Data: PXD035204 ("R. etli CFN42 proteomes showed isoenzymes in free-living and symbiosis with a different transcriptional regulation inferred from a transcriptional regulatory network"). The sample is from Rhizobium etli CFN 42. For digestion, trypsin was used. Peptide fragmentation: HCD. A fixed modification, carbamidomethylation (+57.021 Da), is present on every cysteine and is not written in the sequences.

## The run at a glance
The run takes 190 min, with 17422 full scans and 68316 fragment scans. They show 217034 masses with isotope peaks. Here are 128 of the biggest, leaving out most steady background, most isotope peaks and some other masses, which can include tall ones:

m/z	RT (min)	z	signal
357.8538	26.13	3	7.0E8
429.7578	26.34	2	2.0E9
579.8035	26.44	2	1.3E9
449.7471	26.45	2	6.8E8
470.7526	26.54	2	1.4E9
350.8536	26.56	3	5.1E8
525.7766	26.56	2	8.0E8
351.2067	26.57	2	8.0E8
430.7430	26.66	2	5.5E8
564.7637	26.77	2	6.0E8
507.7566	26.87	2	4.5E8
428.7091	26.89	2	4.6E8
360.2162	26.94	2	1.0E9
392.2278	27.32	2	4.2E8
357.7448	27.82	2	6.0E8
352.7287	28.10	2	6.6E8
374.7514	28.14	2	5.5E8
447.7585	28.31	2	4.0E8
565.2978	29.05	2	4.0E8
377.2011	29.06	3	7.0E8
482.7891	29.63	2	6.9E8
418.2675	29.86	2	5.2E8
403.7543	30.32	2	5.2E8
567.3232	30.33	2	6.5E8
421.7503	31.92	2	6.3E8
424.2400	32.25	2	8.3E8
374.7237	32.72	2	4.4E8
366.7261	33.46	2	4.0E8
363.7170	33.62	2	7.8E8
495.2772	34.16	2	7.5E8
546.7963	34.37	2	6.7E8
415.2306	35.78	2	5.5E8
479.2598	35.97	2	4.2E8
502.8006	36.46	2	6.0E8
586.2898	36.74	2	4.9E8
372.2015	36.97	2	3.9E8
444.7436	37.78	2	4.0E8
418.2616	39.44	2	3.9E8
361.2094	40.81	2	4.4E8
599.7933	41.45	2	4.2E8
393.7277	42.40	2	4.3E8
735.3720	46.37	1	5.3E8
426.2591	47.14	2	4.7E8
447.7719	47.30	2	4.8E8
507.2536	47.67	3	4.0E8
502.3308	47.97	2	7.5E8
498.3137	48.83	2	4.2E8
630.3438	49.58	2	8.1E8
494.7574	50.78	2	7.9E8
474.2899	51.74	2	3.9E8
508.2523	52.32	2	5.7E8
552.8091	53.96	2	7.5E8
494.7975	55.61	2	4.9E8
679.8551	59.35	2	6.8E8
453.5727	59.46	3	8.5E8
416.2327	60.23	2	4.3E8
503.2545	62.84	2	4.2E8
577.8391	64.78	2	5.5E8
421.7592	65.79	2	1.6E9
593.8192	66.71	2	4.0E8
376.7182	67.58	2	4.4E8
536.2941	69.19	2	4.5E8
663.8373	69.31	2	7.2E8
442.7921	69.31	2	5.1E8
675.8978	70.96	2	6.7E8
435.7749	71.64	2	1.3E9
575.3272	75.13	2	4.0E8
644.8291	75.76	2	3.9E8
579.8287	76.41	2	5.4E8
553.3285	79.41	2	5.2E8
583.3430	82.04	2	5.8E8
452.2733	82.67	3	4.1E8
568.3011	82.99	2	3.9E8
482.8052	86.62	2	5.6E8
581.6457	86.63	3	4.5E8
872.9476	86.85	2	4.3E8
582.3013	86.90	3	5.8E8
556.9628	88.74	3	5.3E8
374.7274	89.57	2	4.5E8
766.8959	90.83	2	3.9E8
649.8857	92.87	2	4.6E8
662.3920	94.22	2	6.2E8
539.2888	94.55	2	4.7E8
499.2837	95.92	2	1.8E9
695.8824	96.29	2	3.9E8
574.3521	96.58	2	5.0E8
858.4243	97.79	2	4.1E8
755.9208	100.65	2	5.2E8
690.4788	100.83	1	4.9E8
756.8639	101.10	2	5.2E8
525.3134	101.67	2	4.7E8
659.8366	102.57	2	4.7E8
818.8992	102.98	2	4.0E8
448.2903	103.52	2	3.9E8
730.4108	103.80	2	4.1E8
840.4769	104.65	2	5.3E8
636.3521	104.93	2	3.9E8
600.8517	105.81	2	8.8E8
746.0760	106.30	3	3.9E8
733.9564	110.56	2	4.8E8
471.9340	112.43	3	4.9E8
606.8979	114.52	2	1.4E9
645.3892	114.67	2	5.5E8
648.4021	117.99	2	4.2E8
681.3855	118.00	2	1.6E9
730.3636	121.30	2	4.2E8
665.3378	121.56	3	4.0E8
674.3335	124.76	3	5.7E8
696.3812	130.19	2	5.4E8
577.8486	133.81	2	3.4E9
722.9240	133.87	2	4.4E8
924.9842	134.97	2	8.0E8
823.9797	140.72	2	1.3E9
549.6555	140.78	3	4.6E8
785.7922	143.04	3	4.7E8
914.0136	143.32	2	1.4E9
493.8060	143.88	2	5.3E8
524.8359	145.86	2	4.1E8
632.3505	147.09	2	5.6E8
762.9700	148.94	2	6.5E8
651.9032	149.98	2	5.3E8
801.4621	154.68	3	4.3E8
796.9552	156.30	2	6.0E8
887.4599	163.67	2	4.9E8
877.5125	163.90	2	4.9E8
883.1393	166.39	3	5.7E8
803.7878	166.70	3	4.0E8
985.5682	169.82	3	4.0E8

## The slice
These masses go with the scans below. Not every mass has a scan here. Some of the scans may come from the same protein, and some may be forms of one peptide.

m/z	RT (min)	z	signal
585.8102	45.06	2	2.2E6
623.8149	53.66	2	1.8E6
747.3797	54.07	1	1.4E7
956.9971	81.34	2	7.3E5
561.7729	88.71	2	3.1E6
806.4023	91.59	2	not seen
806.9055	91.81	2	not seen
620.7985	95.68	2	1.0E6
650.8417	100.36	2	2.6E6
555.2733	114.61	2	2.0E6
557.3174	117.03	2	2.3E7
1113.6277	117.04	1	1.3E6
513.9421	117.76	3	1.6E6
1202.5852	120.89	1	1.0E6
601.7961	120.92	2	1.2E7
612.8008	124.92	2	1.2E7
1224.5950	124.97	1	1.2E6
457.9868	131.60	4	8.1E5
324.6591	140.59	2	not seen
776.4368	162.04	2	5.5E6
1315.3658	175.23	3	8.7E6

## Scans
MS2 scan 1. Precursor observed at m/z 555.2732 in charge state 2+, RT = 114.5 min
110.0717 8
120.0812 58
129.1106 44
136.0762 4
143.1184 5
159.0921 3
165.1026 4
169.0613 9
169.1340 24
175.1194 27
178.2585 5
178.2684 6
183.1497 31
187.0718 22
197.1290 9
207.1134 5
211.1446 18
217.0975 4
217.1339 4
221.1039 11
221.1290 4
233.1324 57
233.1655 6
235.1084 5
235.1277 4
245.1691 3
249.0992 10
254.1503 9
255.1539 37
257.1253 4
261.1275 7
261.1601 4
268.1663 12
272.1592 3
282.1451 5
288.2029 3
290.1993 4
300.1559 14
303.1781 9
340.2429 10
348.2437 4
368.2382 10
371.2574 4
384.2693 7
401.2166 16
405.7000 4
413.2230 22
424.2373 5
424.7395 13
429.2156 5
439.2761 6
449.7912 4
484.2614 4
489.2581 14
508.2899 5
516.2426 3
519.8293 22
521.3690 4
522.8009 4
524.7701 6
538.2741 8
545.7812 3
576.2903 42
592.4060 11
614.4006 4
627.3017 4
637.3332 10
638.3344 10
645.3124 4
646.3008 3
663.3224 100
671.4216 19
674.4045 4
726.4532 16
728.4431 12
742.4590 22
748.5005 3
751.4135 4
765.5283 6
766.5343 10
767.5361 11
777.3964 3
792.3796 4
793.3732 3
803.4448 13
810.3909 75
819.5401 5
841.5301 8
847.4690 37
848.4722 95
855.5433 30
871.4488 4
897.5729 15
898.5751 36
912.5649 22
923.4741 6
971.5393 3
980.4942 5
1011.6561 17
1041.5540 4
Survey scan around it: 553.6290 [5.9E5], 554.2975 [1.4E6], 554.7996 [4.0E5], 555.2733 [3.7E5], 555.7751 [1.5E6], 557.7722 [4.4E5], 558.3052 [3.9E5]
Candidate peptides:
  EGLFSSWQR (confident)
From: Hypothetical conserved protein (RHE_CH00551, Q2KCR7)
What each peak is: 120.0812 (imm(F)), 159.0921 (imm(W)), 169.0613 (b2-H2O), 175.1194 (y1), 187.0718 (b2), 272.1592 (a3), 282.1451 (b3-H2O), 300.1559 (b3), 303.1781 (y2), 405.7000 (y6^2), 429.2156 (b4-H2O), 489.2581 (y3), 516.2426 (b5-H2O), 576.2903 (y4), 645.3124 (y5-H2O), 646.3008 (y5-NH3), 663.3224 (y5), 792.3796 (y6-H2O), 810.3909 (y6), 923.4741 (y7), 980.4942 (y8)

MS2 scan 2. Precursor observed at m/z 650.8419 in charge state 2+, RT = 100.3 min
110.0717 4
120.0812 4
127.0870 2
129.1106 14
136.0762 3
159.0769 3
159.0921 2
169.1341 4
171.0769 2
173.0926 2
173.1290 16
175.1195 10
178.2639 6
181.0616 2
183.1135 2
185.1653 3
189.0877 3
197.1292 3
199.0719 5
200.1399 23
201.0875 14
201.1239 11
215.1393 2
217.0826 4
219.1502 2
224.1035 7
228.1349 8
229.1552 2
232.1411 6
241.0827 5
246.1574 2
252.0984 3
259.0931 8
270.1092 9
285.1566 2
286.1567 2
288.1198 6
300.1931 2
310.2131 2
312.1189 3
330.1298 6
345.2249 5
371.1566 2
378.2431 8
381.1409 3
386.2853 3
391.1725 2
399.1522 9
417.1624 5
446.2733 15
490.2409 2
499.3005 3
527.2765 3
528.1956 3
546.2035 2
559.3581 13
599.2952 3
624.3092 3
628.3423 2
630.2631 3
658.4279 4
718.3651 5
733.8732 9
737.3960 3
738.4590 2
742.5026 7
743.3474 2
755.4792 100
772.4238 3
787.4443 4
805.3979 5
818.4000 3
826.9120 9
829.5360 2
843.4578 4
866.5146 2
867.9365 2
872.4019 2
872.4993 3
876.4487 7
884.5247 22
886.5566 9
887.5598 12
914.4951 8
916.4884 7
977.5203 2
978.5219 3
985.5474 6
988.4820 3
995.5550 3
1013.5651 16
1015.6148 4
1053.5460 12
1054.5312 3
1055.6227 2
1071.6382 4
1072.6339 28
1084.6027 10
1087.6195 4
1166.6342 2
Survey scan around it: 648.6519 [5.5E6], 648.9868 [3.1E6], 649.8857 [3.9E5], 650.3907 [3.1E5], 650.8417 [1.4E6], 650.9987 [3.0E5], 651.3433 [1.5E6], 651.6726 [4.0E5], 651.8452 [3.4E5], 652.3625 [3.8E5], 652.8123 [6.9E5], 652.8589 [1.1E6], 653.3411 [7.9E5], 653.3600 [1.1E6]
Candidate peptides:
  ESAEEPVLTLGR (confident)
From: Putative thiamine biosynthesis oxidoreductase ThiO (thiO, O34292)
What each peak is: 159.0769 (SA internal), 169.1341 (PV-CO internal), 173.0926 (AE-CO internal), 175.1195 (y1), 189.0877 (a2), 197.1292 (PV internal), 199.0719 (b2-H2O), 201.0875 (AE internal), 215.1393 (LT internal), 217.0826 (b2), 232.1411 (y2), 241.0827 (EE-H2O internal), 259.0931 (EE internal), 270.1092 (b3-H2O), 288.1198 (b3), 310.2131 (PVL internal), 312.1189 (AEE-H2O internal), 330.1298 (AEE internal), 345.2249 (y3), 378.2431 (y7^2), 399.1522 (b4-H2O), 417.1624 (b4), 446.2733 (y4), 528.1956 (b5-H2O), 546.2035 (b5), 559.3581 (y5), 658.4279 (y6), 738.4590 (y7-NH3), 755.4792 (y7), 866.5146 (y8-H2O), 884.5247 (y8), 995.5550 (y9-H2O), 1013.5651 (y9), 1084.6027 (y10)

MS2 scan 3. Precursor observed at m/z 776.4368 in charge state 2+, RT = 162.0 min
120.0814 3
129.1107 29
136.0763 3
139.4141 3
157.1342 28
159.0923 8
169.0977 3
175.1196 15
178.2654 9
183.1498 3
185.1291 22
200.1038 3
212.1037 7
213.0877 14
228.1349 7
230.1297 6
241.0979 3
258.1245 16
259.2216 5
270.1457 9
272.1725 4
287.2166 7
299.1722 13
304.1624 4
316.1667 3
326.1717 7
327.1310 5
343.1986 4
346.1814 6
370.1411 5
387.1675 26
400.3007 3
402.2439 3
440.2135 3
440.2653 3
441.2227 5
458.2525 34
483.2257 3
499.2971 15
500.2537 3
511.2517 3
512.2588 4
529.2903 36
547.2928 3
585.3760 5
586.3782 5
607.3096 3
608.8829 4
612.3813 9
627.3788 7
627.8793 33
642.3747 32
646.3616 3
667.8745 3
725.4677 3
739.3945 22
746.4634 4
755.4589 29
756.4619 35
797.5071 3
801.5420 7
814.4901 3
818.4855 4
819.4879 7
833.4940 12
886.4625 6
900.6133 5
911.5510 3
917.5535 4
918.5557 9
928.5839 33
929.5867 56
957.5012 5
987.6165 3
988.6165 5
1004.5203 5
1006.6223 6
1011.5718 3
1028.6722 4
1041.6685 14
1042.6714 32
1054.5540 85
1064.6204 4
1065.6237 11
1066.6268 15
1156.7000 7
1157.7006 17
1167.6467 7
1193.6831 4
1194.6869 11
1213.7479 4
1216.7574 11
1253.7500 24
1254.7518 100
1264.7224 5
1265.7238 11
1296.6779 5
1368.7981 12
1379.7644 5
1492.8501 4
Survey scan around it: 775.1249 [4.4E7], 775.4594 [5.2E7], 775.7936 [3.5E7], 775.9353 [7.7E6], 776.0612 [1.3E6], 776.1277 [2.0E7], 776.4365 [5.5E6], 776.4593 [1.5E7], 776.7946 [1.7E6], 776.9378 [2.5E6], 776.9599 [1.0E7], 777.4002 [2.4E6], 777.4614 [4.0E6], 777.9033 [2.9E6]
Candidate peptides: no confident match
Some peaks fit a peptide that may have been co-isolated: WAELPAFPAMPAPR, charge 2, m/z 777.40; its peaks: 175.1196 (y1), 258.1245 (b2), 272.1725 (y2), 387.1675 (b3), 500.2537 (b4), 739.3945 (y7), 886.4625 (y8), 957.5012 (y9), 1054.5540 (y10), 1296.6779 (y12)

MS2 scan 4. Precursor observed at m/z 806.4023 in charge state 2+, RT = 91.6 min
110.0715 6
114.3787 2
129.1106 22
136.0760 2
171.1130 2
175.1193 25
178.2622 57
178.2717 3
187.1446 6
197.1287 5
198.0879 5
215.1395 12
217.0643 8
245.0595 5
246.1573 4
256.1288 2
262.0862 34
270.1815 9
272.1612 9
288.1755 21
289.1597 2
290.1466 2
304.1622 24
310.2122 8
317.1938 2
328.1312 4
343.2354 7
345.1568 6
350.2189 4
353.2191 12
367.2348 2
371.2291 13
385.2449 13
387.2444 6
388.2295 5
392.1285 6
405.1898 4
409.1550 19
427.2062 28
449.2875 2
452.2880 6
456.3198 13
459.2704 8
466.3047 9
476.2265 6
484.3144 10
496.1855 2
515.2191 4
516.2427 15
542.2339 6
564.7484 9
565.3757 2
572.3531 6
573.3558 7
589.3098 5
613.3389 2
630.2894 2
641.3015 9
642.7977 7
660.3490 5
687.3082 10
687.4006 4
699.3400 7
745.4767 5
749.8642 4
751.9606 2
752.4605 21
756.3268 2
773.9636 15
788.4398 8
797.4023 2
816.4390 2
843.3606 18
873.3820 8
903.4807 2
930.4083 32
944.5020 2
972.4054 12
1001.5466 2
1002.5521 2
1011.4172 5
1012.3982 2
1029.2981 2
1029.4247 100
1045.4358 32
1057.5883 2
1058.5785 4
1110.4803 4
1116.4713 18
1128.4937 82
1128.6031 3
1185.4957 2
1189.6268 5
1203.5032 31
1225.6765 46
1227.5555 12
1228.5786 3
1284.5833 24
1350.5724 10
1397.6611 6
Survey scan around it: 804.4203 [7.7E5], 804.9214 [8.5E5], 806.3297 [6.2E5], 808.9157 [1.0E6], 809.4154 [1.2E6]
Candidate peptides:
  LTLGVVGESDVDHDR (confident)
From: Putative thiamine biosynthesis oxidoreductase ThiO (thiO, O34292)
What each peak is: 110.0715 (imm(H)), 171.1130 (LG internal), 175.1193 (y1), 187.1446 (a2), 197.1287 (b2-H2O), 215.1395 (b2), 270.1815 (LGV internal), 272.1612 (TLG internal), 290.1466 (y2), 310.2122 (b3-H2O), 367.2348 (b4-H2O), 371.2291 (TLGV internal), 385.2449 (b4), 427.2062 (y3), 456.3198 (a5), 466.3047 (b5-H2O), 484.3144 (b5), 515.2191 (y9^2), 542.2339 (y4), 564.7484 (y10^2), 565.3757 (b6-H2O), 641.3015 (y5), 642.7977 (y12^2), 699.3400 (y13^2), 749.8642 (y14^2), 756.3268 (y6), 797.4023 (p-H2O^2), 843.3606 (y7), 972.4054 (y8), 1011.4172 (y9-H2O), 1012.3982 (y9-NH3), 1029.4247 (y9), 1110.4803 (y10-H2O), 1128.4937 (y10), 1227.5555 (y11), 1284.5833 (y12), 1397.6611 (y13)

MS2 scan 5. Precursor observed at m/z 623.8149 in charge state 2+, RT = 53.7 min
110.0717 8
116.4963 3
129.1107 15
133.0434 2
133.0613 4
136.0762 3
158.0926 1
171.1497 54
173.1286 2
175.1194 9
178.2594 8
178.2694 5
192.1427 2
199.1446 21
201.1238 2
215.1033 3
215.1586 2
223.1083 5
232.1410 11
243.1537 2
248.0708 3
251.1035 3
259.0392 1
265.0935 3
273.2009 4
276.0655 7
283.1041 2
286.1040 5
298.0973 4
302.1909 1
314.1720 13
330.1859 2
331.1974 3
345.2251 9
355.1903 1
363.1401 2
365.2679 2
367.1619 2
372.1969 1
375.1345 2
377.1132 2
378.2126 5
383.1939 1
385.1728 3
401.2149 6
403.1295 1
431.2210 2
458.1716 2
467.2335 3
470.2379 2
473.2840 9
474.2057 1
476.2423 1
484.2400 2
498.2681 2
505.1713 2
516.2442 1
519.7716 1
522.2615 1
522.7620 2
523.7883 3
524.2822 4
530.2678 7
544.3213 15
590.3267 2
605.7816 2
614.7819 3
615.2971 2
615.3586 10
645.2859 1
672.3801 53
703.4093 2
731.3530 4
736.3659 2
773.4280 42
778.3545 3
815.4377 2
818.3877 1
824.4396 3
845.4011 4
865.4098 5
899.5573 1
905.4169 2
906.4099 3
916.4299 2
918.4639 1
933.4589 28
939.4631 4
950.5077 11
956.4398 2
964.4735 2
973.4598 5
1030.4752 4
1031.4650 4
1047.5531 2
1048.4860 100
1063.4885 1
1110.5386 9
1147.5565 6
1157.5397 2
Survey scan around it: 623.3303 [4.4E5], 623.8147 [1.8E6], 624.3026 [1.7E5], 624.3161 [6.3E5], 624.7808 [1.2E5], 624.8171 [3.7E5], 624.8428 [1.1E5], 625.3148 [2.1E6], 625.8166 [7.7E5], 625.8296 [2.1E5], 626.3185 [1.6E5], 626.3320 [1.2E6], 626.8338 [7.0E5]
Candidate peptides:
  VVDCTGAAQIGR (confident)
From: Putative thiamine biosynthesis oxidoreductase ThiO (thiO, O34292)
What each peak is: 133.0434 (imm(C(cam))), 158.0926 (y1-NH3), 171.1497 (a2), 175.1194 (y1), 199.1446 (b2), 215.1033 (VD internal), 232.1410 (y2), 248.0708 (DC-CO internal), 276.0655 (DC internal), 314.1720 (b3), 345.2251 (y3), 375.1345 (VDC internal), 377.1132 (DCT internal), 378.2126 (y8-H2O^2), 467.2335 (y9^2), 473.2840 (y4), 474.2057 (b4), 544.3213 (y5), 615.2971 (p-NH3^2), 615.3586 (y6), 672.3801 (y7), 773.4280 (y8), 916.4299 (y9-NH3), 933.4589 (y9), 1030.4752 (y10-H2O), 1031.4650 (y10-NH3), 1048.4860 (y10), 1147.5565 (y11)

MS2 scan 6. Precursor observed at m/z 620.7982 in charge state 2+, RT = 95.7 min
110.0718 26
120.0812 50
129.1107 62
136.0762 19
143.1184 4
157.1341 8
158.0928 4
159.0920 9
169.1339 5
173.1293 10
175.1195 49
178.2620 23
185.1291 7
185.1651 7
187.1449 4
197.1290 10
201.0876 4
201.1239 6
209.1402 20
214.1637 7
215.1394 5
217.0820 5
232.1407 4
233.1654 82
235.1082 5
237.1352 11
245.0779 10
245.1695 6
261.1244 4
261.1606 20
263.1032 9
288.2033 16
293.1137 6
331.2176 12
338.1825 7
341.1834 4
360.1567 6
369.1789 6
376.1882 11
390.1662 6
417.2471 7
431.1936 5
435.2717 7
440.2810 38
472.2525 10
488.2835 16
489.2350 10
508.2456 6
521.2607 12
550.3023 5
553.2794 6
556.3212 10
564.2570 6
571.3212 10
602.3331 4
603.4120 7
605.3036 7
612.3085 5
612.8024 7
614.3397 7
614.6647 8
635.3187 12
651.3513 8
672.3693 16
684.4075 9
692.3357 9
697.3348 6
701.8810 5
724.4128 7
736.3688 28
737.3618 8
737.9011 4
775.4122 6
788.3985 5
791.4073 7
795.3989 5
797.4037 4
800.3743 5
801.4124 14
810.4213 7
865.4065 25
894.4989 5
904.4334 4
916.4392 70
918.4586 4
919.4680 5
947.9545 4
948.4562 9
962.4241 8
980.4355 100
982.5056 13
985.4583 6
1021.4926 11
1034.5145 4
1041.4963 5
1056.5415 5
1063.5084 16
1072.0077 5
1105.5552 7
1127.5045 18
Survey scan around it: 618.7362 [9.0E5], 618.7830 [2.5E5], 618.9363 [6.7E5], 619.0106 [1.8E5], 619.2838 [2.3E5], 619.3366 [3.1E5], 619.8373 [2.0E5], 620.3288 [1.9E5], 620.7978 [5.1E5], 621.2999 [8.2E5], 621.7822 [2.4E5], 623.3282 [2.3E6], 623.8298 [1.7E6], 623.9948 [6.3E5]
Candidate peptides:
  LFDETM[+15.9949]AELR (confident)
From: Oligoendopeptidase F protein (pepF, Q2K4D1)
What each peak is: 120.0812 (imm(F)), 158.0928 (y1-NH3), 175.1195 (y1), 233.1654 (a2), 261.1606 (b2), 288.2033 (y2), 376.1882 (b3), 417.2471 (y3), 488.2835 (y4), 564.2570 (y9^2), 571.3212 (y5-CH4SO), 635.3187 (y5), 672.3693 (y6-CH4SO), 736.3688 (y6), 801.4124 (y7-CH4SO), 865.4065 (y7), 916.4392 (y8-CH4SO), 962.4241 (y8-H2O), 980.4355 (y8), 1063.5084 (y9-CH4SO), 1127.5045 (y9)

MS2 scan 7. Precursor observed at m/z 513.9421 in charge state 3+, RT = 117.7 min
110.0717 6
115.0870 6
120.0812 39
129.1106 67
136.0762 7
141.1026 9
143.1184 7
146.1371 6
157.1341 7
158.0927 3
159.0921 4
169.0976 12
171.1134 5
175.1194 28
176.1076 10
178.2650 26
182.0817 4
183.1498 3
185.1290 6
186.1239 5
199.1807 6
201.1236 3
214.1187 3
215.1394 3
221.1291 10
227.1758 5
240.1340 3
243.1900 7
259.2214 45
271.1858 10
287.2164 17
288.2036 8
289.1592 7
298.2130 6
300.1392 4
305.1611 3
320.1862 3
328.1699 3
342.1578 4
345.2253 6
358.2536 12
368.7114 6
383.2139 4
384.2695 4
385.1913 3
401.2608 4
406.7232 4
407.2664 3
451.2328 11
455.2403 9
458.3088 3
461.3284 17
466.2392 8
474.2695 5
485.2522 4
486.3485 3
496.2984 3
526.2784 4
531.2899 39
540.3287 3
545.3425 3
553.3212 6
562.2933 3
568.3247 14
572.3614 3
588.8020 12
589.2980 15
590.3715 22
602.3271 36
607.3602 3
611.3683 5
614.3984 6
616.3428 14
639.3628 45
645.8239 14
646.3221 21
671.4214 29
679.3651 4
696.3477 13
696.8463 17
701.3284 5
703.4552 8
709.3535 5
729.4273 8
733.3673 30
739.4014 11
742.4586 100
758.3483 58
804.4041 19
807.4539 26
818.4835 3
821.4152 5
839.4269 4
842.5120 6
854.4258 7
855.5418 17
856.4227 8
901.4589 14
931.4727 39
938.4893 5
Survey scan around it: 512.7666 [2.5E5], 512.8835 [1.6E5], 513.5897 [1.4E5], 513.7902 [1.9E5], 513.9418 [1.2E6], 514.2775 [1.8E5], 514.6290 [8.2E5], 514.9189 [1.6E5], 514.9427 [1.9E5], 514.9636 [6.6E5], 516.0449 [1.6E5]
Candidate peptides:
  HGFLLAPAMAGEVAR (confident)
From: Putative thiamine biosynthesis oxidoreductase ThiO (thiO, O34292)
What each peak is: 110.0717 (imm(H)), 120.0812 (imm(F)), 158.0927 (y1-NH3), 175.1194 (y1), 240.1340 (APA internal), 300.1392 (PAM internal), 320.1862 (b6^2), 342.1578 (b3), 345.2253 (y3), 368.7114 (b7^2), 451.2328 (y9^2), 455.2403 (b4), 474.2695 (y4), 531.2899 (y5), 540.3287 (a5), 568.3247 (b5), 589.2980 (b12-H2O^2), 602.3271 (y6), 611.3683 (a6), 639.3628 (b6), 733.3673 (y7), 804.4041 (y8), 807.4539 (b8), 901.4589 (y9), 938.4893 (b9)
Another precursor seems to contribute: AILLGEVVGR, charge 2, m/z 513.82; its peaks: 185.1290 (b2), 298.2130 (b3), 616.3428 (y6), 729.4273 (y7), 842.5120 (y8)

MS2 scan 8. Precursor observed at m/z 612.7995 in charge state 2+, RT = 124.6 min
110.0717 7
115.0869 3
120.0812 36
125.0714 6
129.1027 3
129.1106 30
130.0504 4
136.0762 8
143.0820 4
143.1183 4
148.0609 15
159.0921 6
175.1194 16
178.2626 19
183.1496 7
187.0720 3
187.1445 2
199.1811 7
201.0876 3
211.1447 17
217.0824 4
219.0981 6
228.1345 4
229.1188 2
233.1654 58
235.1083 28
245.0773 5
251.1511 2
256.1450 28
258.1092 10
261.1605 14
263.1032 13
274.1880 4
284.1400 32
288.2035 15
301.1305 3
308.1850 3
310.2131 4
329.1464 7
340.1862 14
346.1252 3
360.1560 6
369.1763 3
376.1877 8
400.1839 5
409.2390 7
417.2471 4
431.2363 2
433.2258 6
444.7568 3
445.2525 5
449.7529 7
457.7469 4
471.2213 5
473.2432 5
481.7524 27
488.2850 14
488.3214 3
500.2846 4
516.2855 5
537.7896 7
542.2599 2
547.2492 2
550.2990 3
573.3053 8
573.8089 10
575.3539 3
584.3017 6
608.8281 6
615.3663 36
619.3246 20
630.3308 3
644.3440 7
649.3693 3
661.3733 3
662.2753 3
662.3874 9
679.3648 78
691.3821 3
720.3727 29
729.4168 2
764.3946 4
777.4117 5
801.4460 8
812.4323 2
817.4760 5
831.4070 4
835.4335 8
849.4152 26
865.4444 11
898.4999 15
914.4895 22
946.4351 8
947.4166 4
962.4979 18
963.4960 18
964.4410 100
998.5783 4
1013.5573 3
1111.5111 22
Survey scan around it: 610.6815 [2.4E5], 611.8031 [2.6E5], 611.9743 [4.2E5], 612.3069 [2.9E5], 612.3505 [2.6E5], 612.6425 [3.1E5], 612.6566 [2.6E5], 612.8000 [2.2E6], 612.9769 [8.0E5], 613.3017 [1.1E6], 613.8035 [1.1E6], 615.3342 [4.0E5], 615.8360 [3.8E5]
Relative to scan 6, the neutral mass is about 16.00 Da lighter. Recurring here: scan 6's b2, b3, y1, y2, y3 and y4. Shifted by that mass: that scan's y5 to 619.3246, y6 to 720.3727, y7 to 849.4152, y8 to 964.4410, y9 to 1111.5111.
Candidate peptides:
  LFDETMAELR (confident)
From: Oligoendopeptidase F protein (pepF, Q2K4D1)
What each peak is: 120.0812 (imm(F)), 175.1194 (y1), 233.1654 (a2), 261.1605 (b2), 288.2035 (y2), 346.1252 (DET internal), 376.1877 (b3), 417.2471 (y3), 488.2850 (y4), 547.2492 (y9-H2O^2), 619.3246 (y5), 720.3727 (y6), 831.4070 (y7-H2O), 849.4152 (y7), 946.4351 (y8-H2O), 947.4166 (y8-NH3), 964.4410 (y8), 1111.5111 (y9)

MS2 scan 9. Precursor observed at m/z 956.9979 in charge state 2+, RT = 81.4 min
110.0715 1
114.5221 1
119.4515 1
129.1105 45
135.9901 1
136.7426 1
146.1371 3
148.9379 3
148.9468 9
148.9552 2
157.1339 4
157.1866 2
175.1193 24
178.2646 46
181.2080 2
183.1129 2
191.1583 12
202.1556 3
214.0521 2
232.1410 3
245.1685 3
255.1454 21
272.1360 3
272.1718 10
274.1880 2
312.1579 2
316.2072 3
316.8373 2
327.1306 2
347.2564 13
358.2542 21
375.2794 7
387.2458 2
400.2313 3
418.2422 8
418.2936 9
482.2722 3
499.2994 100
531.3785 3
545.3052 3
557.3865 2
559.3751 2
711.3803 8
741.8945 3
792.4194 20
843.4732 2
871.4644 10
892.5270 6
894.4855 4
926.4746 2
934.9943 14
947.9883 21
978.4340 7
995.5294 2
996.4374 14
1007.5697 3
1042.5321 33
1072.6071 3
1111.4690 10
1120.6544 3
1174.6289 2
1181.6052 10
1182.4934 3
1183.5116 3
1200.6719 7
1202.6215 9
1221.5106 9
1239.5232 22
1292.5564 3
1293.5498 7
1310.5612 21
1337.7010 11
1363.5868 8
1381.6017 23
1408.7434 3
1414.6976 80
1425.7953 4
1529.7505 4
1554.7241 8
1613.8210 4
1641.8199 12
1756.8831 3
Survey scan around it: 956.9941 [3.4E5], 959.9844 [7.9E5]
Candidate peptides:
  VTETGAGVRPAYPDNLPR (fairly confident)
From: Putative thiamine biosynthesis oxidoreductase ThiO (thiO, O34292)
What each peak is: 175.1193 (y1), 183.1129 (b2-H2O), 255.1454 (y2-NH3), 272.1718 (y2), 312.1579 (b3-H2O), 327.1306 (PDN internal), 482.2722 (y4-NH3), 499.2994 (y4), 711.3803 (y6), 741.8945 (y14^2), 792.4194 (y15^2), 843.4732 (a9), 871.4644 (b9), 947.9883 (p-H2O^2), 1042.5321 (y9), 1174.6289 (a12), 1181.6052 (y10-NH3), 1202.6215 (b12), 1337.7010 (y12-NH3), 1408.7434 (y13-NH3), 1414.6976 (b14), 1613.8210 (a16), 1641.8199 (b16)

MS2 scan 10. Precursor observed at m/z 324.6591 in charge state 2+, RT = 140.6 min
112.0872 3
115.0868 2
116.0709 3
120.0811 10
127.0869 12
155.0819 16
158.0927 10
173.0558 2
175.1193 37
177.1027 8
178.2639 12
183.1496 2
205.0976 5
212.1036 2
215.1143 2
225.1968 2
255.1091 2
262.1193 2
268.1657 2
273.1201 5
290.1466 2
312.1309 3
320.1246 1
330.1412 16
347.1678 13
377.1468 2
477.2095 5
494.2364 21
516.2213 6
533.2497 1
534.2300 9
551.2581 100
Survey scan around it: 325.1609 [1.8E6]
Candidate peptides: none found

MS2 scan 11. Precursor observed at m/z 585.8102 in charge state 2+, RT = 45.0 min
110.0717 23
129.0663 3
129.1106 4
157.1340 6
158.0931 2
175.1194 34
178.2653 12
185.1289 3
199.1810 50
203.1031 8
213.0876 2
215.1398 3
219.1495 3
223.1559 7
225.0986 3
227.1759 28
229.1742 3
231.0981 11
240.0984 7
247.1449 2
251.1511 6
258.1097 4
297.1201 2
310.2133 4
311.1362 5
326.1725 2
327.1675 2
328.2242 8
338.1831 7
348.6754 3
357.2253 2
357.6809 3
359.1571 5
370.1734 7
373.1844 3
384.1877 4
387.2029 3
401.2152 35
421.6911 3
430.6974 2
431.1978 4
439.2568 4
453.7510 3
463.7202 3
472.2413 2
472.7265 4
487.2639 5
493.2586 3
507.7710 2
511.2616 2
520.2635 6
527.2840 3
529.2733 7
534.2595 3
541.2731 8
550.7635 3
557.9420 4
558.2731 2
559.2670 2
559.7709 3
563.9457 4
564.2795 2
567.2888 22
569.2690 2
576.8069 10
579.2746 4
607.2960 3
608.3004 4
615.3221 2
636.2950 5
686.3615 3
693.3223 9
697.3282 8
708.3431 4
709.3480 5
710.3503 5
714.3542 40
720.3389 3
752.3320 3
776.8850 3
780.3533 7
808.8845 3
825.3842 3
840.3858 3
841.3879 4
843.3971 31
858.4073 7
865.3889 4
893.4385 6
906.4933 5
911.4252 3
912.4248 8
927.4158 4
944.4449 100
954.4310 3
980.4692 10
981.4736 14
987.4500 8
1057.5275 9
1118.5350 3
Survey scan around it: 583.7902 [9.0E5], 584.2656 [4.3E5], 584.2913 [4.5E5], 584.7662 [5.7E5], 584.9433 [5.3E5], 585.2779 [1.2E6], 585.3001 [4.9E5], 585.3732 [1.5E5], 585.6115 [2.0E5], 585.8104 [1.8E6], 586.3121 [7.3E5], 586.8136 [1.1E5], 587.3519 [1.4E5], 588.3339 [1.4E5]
Candidate peptides:
  LLTEQGQPER (confident)
From: Putative thiamine biosynthesis oxidoreductase ThiO (thiO, O34292)
What each peak is: 158.0931 (y1-NH3), 175.1194 (y1), 199.1810 (a2), 203.1031 (TE-CO internal), 213.0876 (TE-H2O internal), 215.1398 (LT internal), 227.1759 (b2), 231.0981 (TE internal), 240.0984 (EQ-H2O internal), 258.1097 (EQ internal), 310.2133 (b3-H2O), 328.2242 (b3), 348.6754 (y6-H2O^2), 357.6809 (y6^2), 359.1571 (TEQ internal), 384.1877 (y3-NH3), 401.2152 (y3), 439.2568 (b4-H2O), 463.7202 (y8-H2O^2), 472.2413 (LTEQ internal), 472.7265 (y8^2), 511.2616 (y4-H2O), 520.2635 (y9-H2O^2), 529.2733 (y4), 569.2690 (y5-NH3), 576.8069 (p-H2O^2), 697.3282 (y6-NH3), 714.3542 (y6), 825.3842 (y7-H2O), 843.3971 (y7), 927.4158 (y8-NH3), 944.4449 (y8), 1057.5275 (y9)

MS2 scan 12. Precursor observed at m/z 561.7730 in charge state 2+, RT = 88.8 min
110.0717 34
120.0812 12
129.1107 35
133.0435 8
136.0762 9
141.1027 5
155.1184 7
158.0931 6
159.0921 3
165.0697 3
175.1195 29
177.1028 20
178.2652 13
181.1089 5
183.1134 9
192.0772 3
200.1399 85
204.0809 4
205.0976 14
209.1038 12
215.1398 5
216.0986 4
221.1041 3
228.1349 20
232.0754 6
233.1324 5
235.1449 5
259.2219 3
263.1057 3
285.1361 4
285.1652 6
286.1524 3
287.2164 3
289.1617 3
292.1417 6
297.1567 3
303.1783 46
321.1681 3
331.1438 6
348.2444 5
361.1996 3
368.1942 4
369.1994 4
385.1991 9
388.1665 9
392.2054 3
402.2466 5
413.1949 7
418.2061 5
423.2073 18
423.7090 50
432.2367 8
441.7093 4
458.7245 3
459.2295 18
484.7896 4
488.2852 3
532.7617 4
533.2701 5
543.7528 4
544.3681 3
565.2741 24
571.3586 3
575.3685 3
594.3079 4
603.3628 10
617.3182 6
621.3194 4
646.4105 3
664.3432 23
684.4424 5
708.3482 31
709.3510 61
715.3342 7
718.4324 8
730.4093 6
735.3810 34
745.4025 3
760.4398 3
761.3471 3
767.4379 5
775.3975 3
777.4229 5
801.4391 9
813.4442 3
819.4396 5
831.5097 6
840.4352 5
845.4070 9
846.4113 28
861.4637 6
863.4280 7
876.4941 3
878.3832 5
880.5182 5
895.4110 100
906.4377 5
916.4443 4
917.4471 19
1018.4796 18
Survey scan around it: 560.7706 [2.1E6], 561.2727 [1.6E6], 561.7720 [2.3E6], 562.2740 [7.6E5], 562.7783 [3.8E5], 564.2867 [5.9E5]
Candidate peptides:
  NICAVFDQR (confident)
From: Hypothetical conserved protein (RHE_CH00551, Q2KCR7)
What each peak is: 120.0812 (imm(F)), 133.0435 (imm(C(cam))), 158.0931 (y1-NH3), 175.1195 (y1), 200.1399 (a2), 228.1349 (b2), 285.1652 (y2-H2O), 286.1524 (y2-NH3), 303.1783 (y2), 331.1438 (CAV internal), 368.1942 (y6^2), 388.1665 (b3), 418.2061 (y3), 565.2741 (y4), 664.3432 (y5), 735.3810 (y6), 878.3832 (y7-NH3), 895.4110 (y7)
Another precursor seems to contribute: GFAHFEAWR, charge 2, m/z 560.77; its peaks: 205.0976 (b2), 361.1996 (y2), 413.1949 (b4), 432.2367 (y3), 708.3482 (y5), 845.4070 (y6), 916.4443 (y7)

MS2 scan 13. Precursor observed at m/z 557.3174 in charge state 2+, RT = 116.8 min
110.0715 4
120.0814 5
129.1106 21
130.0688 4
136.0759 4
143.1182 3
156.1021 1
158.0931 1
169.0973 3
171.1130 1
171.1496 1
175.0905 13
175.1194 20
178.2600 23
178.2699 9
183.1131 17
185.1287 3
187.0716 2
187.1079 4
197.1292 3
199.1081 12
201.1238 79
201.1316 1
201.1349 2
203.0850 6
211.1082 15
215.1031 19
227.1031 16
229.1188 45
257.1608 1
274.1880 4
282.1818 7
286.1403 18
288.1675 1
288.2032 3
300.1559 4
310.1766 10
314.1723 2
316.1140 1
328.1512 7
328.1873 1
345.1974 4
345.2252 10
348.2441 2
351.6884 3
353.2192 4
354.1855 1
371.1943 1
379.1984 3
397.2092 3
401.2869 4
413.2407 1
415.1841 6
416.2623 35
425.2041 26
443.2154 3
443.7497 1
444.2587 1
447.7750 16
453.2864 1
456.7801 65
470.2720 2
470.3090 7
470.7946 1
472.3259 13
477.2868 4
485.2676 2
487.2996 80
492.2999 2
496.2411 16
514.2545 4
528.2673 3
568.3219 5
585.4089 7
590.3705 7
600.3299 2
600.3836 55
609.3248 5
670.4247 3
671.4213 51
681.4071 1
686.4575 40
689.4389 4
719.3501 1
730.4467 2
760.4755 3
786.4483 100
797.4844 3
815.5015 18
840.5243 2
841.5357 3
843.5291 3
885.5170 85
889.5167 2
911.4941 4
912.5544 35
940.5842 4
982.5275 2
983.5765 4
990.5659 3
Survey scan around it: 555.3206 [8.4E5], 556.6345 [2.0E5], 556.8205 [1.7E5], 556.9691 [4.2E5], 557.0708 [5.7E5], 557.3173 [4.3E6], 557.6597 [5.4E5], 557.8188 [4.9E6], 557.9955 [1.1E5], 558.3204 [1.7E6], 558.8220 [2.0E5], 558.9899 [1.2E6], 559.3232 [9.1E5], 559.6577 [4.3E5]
Candidate peptides:
  EVVDALAAAVR (confident)
From: Oligoendopeptidase F protein (pepF, Q2K4D1)
What each peak is: 143.1182 (AV-CO internal), 158.0931 (y1-NH3), 171.1130 (AV internal), 175.1194 (y1), 185.1287 (AL internal), 187.0716 (DA internal), 187.1079 (VD-CO internal), 201.1238 (a2), 211.1082 (b2-H2O), 215.1031 (VD internal), 229.1188 (b2), 257.1608 (y2-NH3), 274.1880 (y2), 286.1403 (VDA internal), 300.1559 (DAL internal), 310.1766 (b3-H2O), 314.1723 (VVD internal), 328.1873 (b3), 345.2252 (y3), 371.1943 (DALA internal), 416.2623 (y4), 425.2041 (b4-H2O), 443.2154 (b4), 470.2720 (y5-NH3), 487.2996 (y5), 496.2411 (b5-H2O), 514.2545 (b5), 600.3836 (y6), 609.3248 (b6-H2O), 671.4213 (y7), 786.4483 (y8), 885.5170 (y9)

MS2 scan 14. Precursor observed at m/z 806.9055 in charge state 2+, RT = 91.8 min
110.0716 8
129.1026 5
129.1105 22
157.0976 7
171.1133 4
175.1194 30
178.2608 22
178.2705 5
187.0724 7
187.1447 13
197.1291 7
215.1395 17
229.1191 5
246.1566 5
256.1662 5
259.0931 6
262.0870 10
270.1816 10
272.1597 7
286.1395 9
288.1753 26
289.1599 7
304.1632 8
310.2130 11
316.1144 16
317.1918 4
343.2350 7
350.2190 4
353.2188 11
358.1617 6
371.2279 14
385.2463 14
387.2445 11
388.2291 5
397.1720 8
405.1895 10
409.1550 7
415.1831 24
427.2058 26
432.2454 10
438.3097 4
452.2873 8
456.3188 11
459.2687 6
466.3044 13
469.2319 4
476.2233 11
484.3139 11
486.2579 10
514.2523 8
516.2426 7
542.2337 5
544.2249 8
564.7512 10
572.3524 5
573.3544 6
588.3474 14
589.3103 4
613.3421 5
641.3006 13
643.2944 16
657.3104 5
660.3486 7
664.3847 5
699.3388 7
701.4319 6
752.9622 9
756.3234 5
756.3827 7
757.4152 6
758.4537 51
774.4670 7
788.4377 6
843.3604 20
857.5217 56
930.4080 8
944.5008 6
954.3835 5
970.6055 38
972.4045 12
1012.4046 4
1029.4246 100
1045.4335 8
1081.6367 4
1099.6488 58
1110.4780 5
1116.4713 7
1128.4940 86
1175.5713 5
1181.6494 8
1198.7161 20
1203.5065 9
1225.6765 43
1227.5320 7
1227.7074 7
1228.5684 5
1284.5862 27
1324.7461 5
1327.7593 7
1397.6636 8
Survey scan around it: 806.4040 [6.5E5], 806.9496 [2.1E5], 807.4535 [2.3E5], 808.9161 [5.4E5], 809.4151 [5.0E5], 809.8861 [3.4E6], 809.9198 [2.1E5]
Candidate peptides:
  LTLGVVGESDVDHDR at M+1 (confident)
From: Putative thiamine biosynthesis oxidoreductase ThiO (thiO, O34292)
What each peak is: 110.0716 (imm(H)), 175.1194 (y1), 187.1447 (a2), 197.1291 (b2-H2O), 215.1395 (b2), 256.1662 (GVV internal), 270.1816 (LGV internal), 272.1597 (TLG internal), 286.1395 (VGE internal), 310.2130 (b3-H2O), 371.2279 (TLGV internal), 385.2463 (b4), 427.2058 (y3), 456.3188 (a5), 466.3044 (b5-H2O), 484.3139 (b5), 542.2337 (y4), 564.7512 (y10^2), 641.3006 (y5), 699.3388 (y13^2), 756.3234 (y6), 843.3604 (y7), 972.4045 (y8), 1012.4046 (y9-NH3), 1029.4246 (y9), 1110.4780 (y10-H2O), 1128.4940 (y10), 1284.5862 (y12), 1397.6636 (y13)

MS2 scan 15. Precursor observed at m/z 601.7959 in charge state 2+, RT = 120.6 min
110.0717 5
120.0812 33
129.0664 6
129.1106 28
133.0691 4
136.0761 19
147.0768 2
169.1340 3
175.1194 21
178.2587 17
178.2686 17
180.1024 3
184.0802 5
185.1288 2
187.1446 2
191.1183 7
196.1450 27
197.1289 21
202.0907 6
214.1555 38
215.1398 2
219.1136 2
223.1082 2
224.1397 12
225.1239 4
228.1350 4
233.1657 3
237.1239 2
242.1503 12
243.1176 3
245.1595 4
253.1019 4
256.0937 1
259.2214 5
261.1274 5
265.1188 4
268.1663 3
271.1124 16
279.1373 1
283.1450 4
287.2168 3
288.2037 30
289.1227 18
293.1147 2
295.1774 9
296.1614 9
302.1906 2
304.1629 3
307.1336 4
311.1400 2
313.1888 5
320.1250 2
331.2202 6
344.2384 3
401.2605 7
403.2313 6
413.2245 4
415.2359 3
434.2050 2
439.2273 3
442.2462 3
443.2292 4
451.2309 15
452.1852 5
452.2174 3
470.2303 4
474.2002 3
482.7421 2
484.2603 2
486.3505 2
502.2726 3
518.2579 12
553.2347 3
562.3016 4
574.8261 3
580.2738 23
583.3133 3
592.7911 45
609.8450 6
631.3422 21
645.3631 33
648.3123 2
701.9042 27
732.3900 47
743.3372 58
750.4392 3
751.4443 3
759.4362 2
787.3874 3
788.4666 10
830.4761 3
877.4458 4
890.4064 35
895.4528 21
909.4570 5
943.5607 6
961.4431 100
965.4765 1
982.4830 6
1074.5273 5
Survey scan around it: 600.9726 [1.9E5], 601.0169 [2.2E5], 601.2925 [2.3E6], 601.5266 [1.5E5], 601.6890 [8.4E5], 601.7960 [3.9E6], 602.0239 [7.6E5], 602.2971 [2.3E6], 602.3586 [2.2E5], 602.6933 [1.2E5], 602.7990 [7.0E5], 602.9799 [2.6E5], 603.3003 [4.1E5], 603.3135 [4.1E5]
Candidate peptides:
  QIAFYEFER (confident)
From: Oligoendopeptidase F protein (pepF, Q2K4D1)
What each peak is: 120.0812 (imm(F)), 136.0761 (imm(Y)), 175.1194 (y1), 185.1288 (IA internal), 191.1183 (AF-CO internal), 214.1555 (a2), 219.1136 (AF internal), 224.1397 (b2-H2O), 225.1239 (b2-NH3), 242.1503 (b2), 265.1188 (YE-CO internal), 283.1450 (FY-CO internal), 293.1147 (YE internal), 295.1774 (b3-H2O), 296.1614 (b3-NH3), 304.1629 (y2), 311.1400 (FY internal), 313.1888 (b3), 434.2050 (y3-NH3), 442.2462 (b4-H2O), 443.2292 (b4-NH3), 451.2309 (y3), 580.2738 (y4), 592.7911 (p-H2O^2), 743.3372 (y5), 890.4064 (y6), 961.4431 (y7), 1074.5273 (y8)

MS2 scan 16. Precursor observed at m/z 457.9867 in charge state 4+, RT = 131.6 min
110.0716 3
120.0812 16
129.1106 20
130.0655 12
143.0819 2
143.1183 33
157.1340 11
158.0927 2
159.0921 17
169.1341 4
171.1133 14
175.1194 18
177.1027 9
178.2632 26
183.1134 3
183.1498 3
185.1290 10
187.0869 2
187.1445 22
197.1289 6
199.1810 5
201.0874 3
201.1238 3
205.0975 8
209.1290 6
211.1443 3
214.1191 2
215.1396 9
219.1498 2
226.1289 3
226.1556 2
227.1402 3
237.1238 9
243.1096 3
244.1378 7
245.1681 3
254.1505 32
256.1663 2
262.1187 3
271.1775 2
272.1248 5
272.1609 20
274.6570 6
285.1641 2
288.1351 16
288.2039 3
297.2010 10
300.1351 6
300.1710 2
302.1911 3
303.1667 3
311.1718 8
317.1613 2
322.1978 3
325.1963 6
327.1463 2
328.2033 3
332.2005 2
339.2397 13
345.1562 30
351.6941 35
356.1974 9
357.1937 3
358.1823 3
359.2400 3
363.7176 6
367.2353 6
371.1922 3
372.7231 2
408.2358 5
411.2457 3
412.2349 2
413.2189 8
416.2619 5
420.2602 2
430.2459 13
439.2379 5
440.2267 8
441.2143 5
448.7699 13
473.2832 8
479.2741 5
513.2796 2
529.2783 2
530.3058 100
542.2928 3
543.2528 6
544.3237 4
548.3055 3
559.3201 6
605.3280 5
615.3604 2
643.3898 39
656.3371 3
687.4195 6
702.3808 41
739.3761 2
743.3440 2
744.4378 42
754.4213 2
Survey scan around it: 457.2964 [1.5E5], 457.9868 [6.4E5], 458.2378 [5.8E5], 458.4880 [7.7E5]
Candidate peptides:
  LAADWWEAALPGHVHR (confident)
From: Putative thiamine biosynthesis oxidoreductase ThiO (thiO, O34292)
What each peak is: 110.0716 (imm(H)), 157.1340 (a2), 158.0927 (y1-NH3), 159.0921 (imm(W)), 175.1194 (y1), 185.1290 (b2), 256.1663 (b3), 274.6570 (y4^2), 303.1667 (y5^2), 351.6941 (y6^2), 371.1922 (b4), 408.2358 (y7^2), 411.2457 (y3), 479.2741 (y9^2), 548.3055 (y4), 605.3280 (y5), 702.3808 (y6)

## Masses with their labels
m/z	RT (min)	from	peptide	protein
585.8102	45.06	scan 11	LLTEQGQPER	thiO
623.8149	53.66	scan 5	VVDCTGAAQIGR	thiO
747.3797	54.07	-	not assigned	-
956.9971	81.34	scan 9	VTETGAGVRPAYPDNLPR	thiO
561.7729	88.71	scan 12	NICAVFDQR	Hypothetical conserved protein (Q2KCR7)
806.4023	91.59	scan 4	LTLGVVGESDVDHDR	thiO
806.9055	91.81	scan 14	LTLGVVGESDVDHDR at M+1	thiO
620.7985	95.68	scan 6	LFDETM[+15.9949]AELR	pepF
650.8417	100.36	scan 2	ESAEEPVLTLGR	thiO
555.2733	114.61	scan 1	EGLFSSWQR	Hypothetical conserved protein (Q2KCR7)
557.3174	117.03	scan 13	EVVDALAAAVR	pepF
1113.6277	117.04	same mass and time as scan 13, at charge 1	EVVDALAAAVR	pepF
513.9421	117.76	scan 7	HGFLLAPAMAGEVAR	thiO
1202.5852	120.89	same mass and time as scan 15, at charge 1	QIAFYEFER	pepF
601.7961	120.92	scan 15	QIAFYEFER	pepF
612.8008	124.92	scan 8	LFDETMAELR	pepF
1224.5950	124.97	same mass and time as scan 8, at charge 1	LFDETMAELR	pepF
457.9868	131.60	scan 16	LAADWWEAALPGHVHR	thiO
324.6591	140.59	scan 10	not assigned	-
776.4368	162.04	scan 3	not assigned	-
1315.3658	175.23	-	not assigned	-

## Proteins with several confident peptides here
- Scans 1 and 12: 2 peptides of Hypothetical conserved protein (RHE_CH00551, Q2KCR7). These scans cover residues 27-44 of its 193 residues.
- Scans 2, 4, 5, 7, 9, 11, 14 and 16: 7 peptides of Putative thiamine biosynthesis oxidoreductase ThiO (thiO, O34292). These scans cover residues 54-81, 157-183, 266-283, 299-313 and 315-324 of its 327 residues.
- Scans 6, 8, 13 and 15: 3 peptides of Oligoendopeptidase F protein (pepF, Q2K4D1). These scans cover residues 278-287, 366-376 and 559-567 of its 699 residues.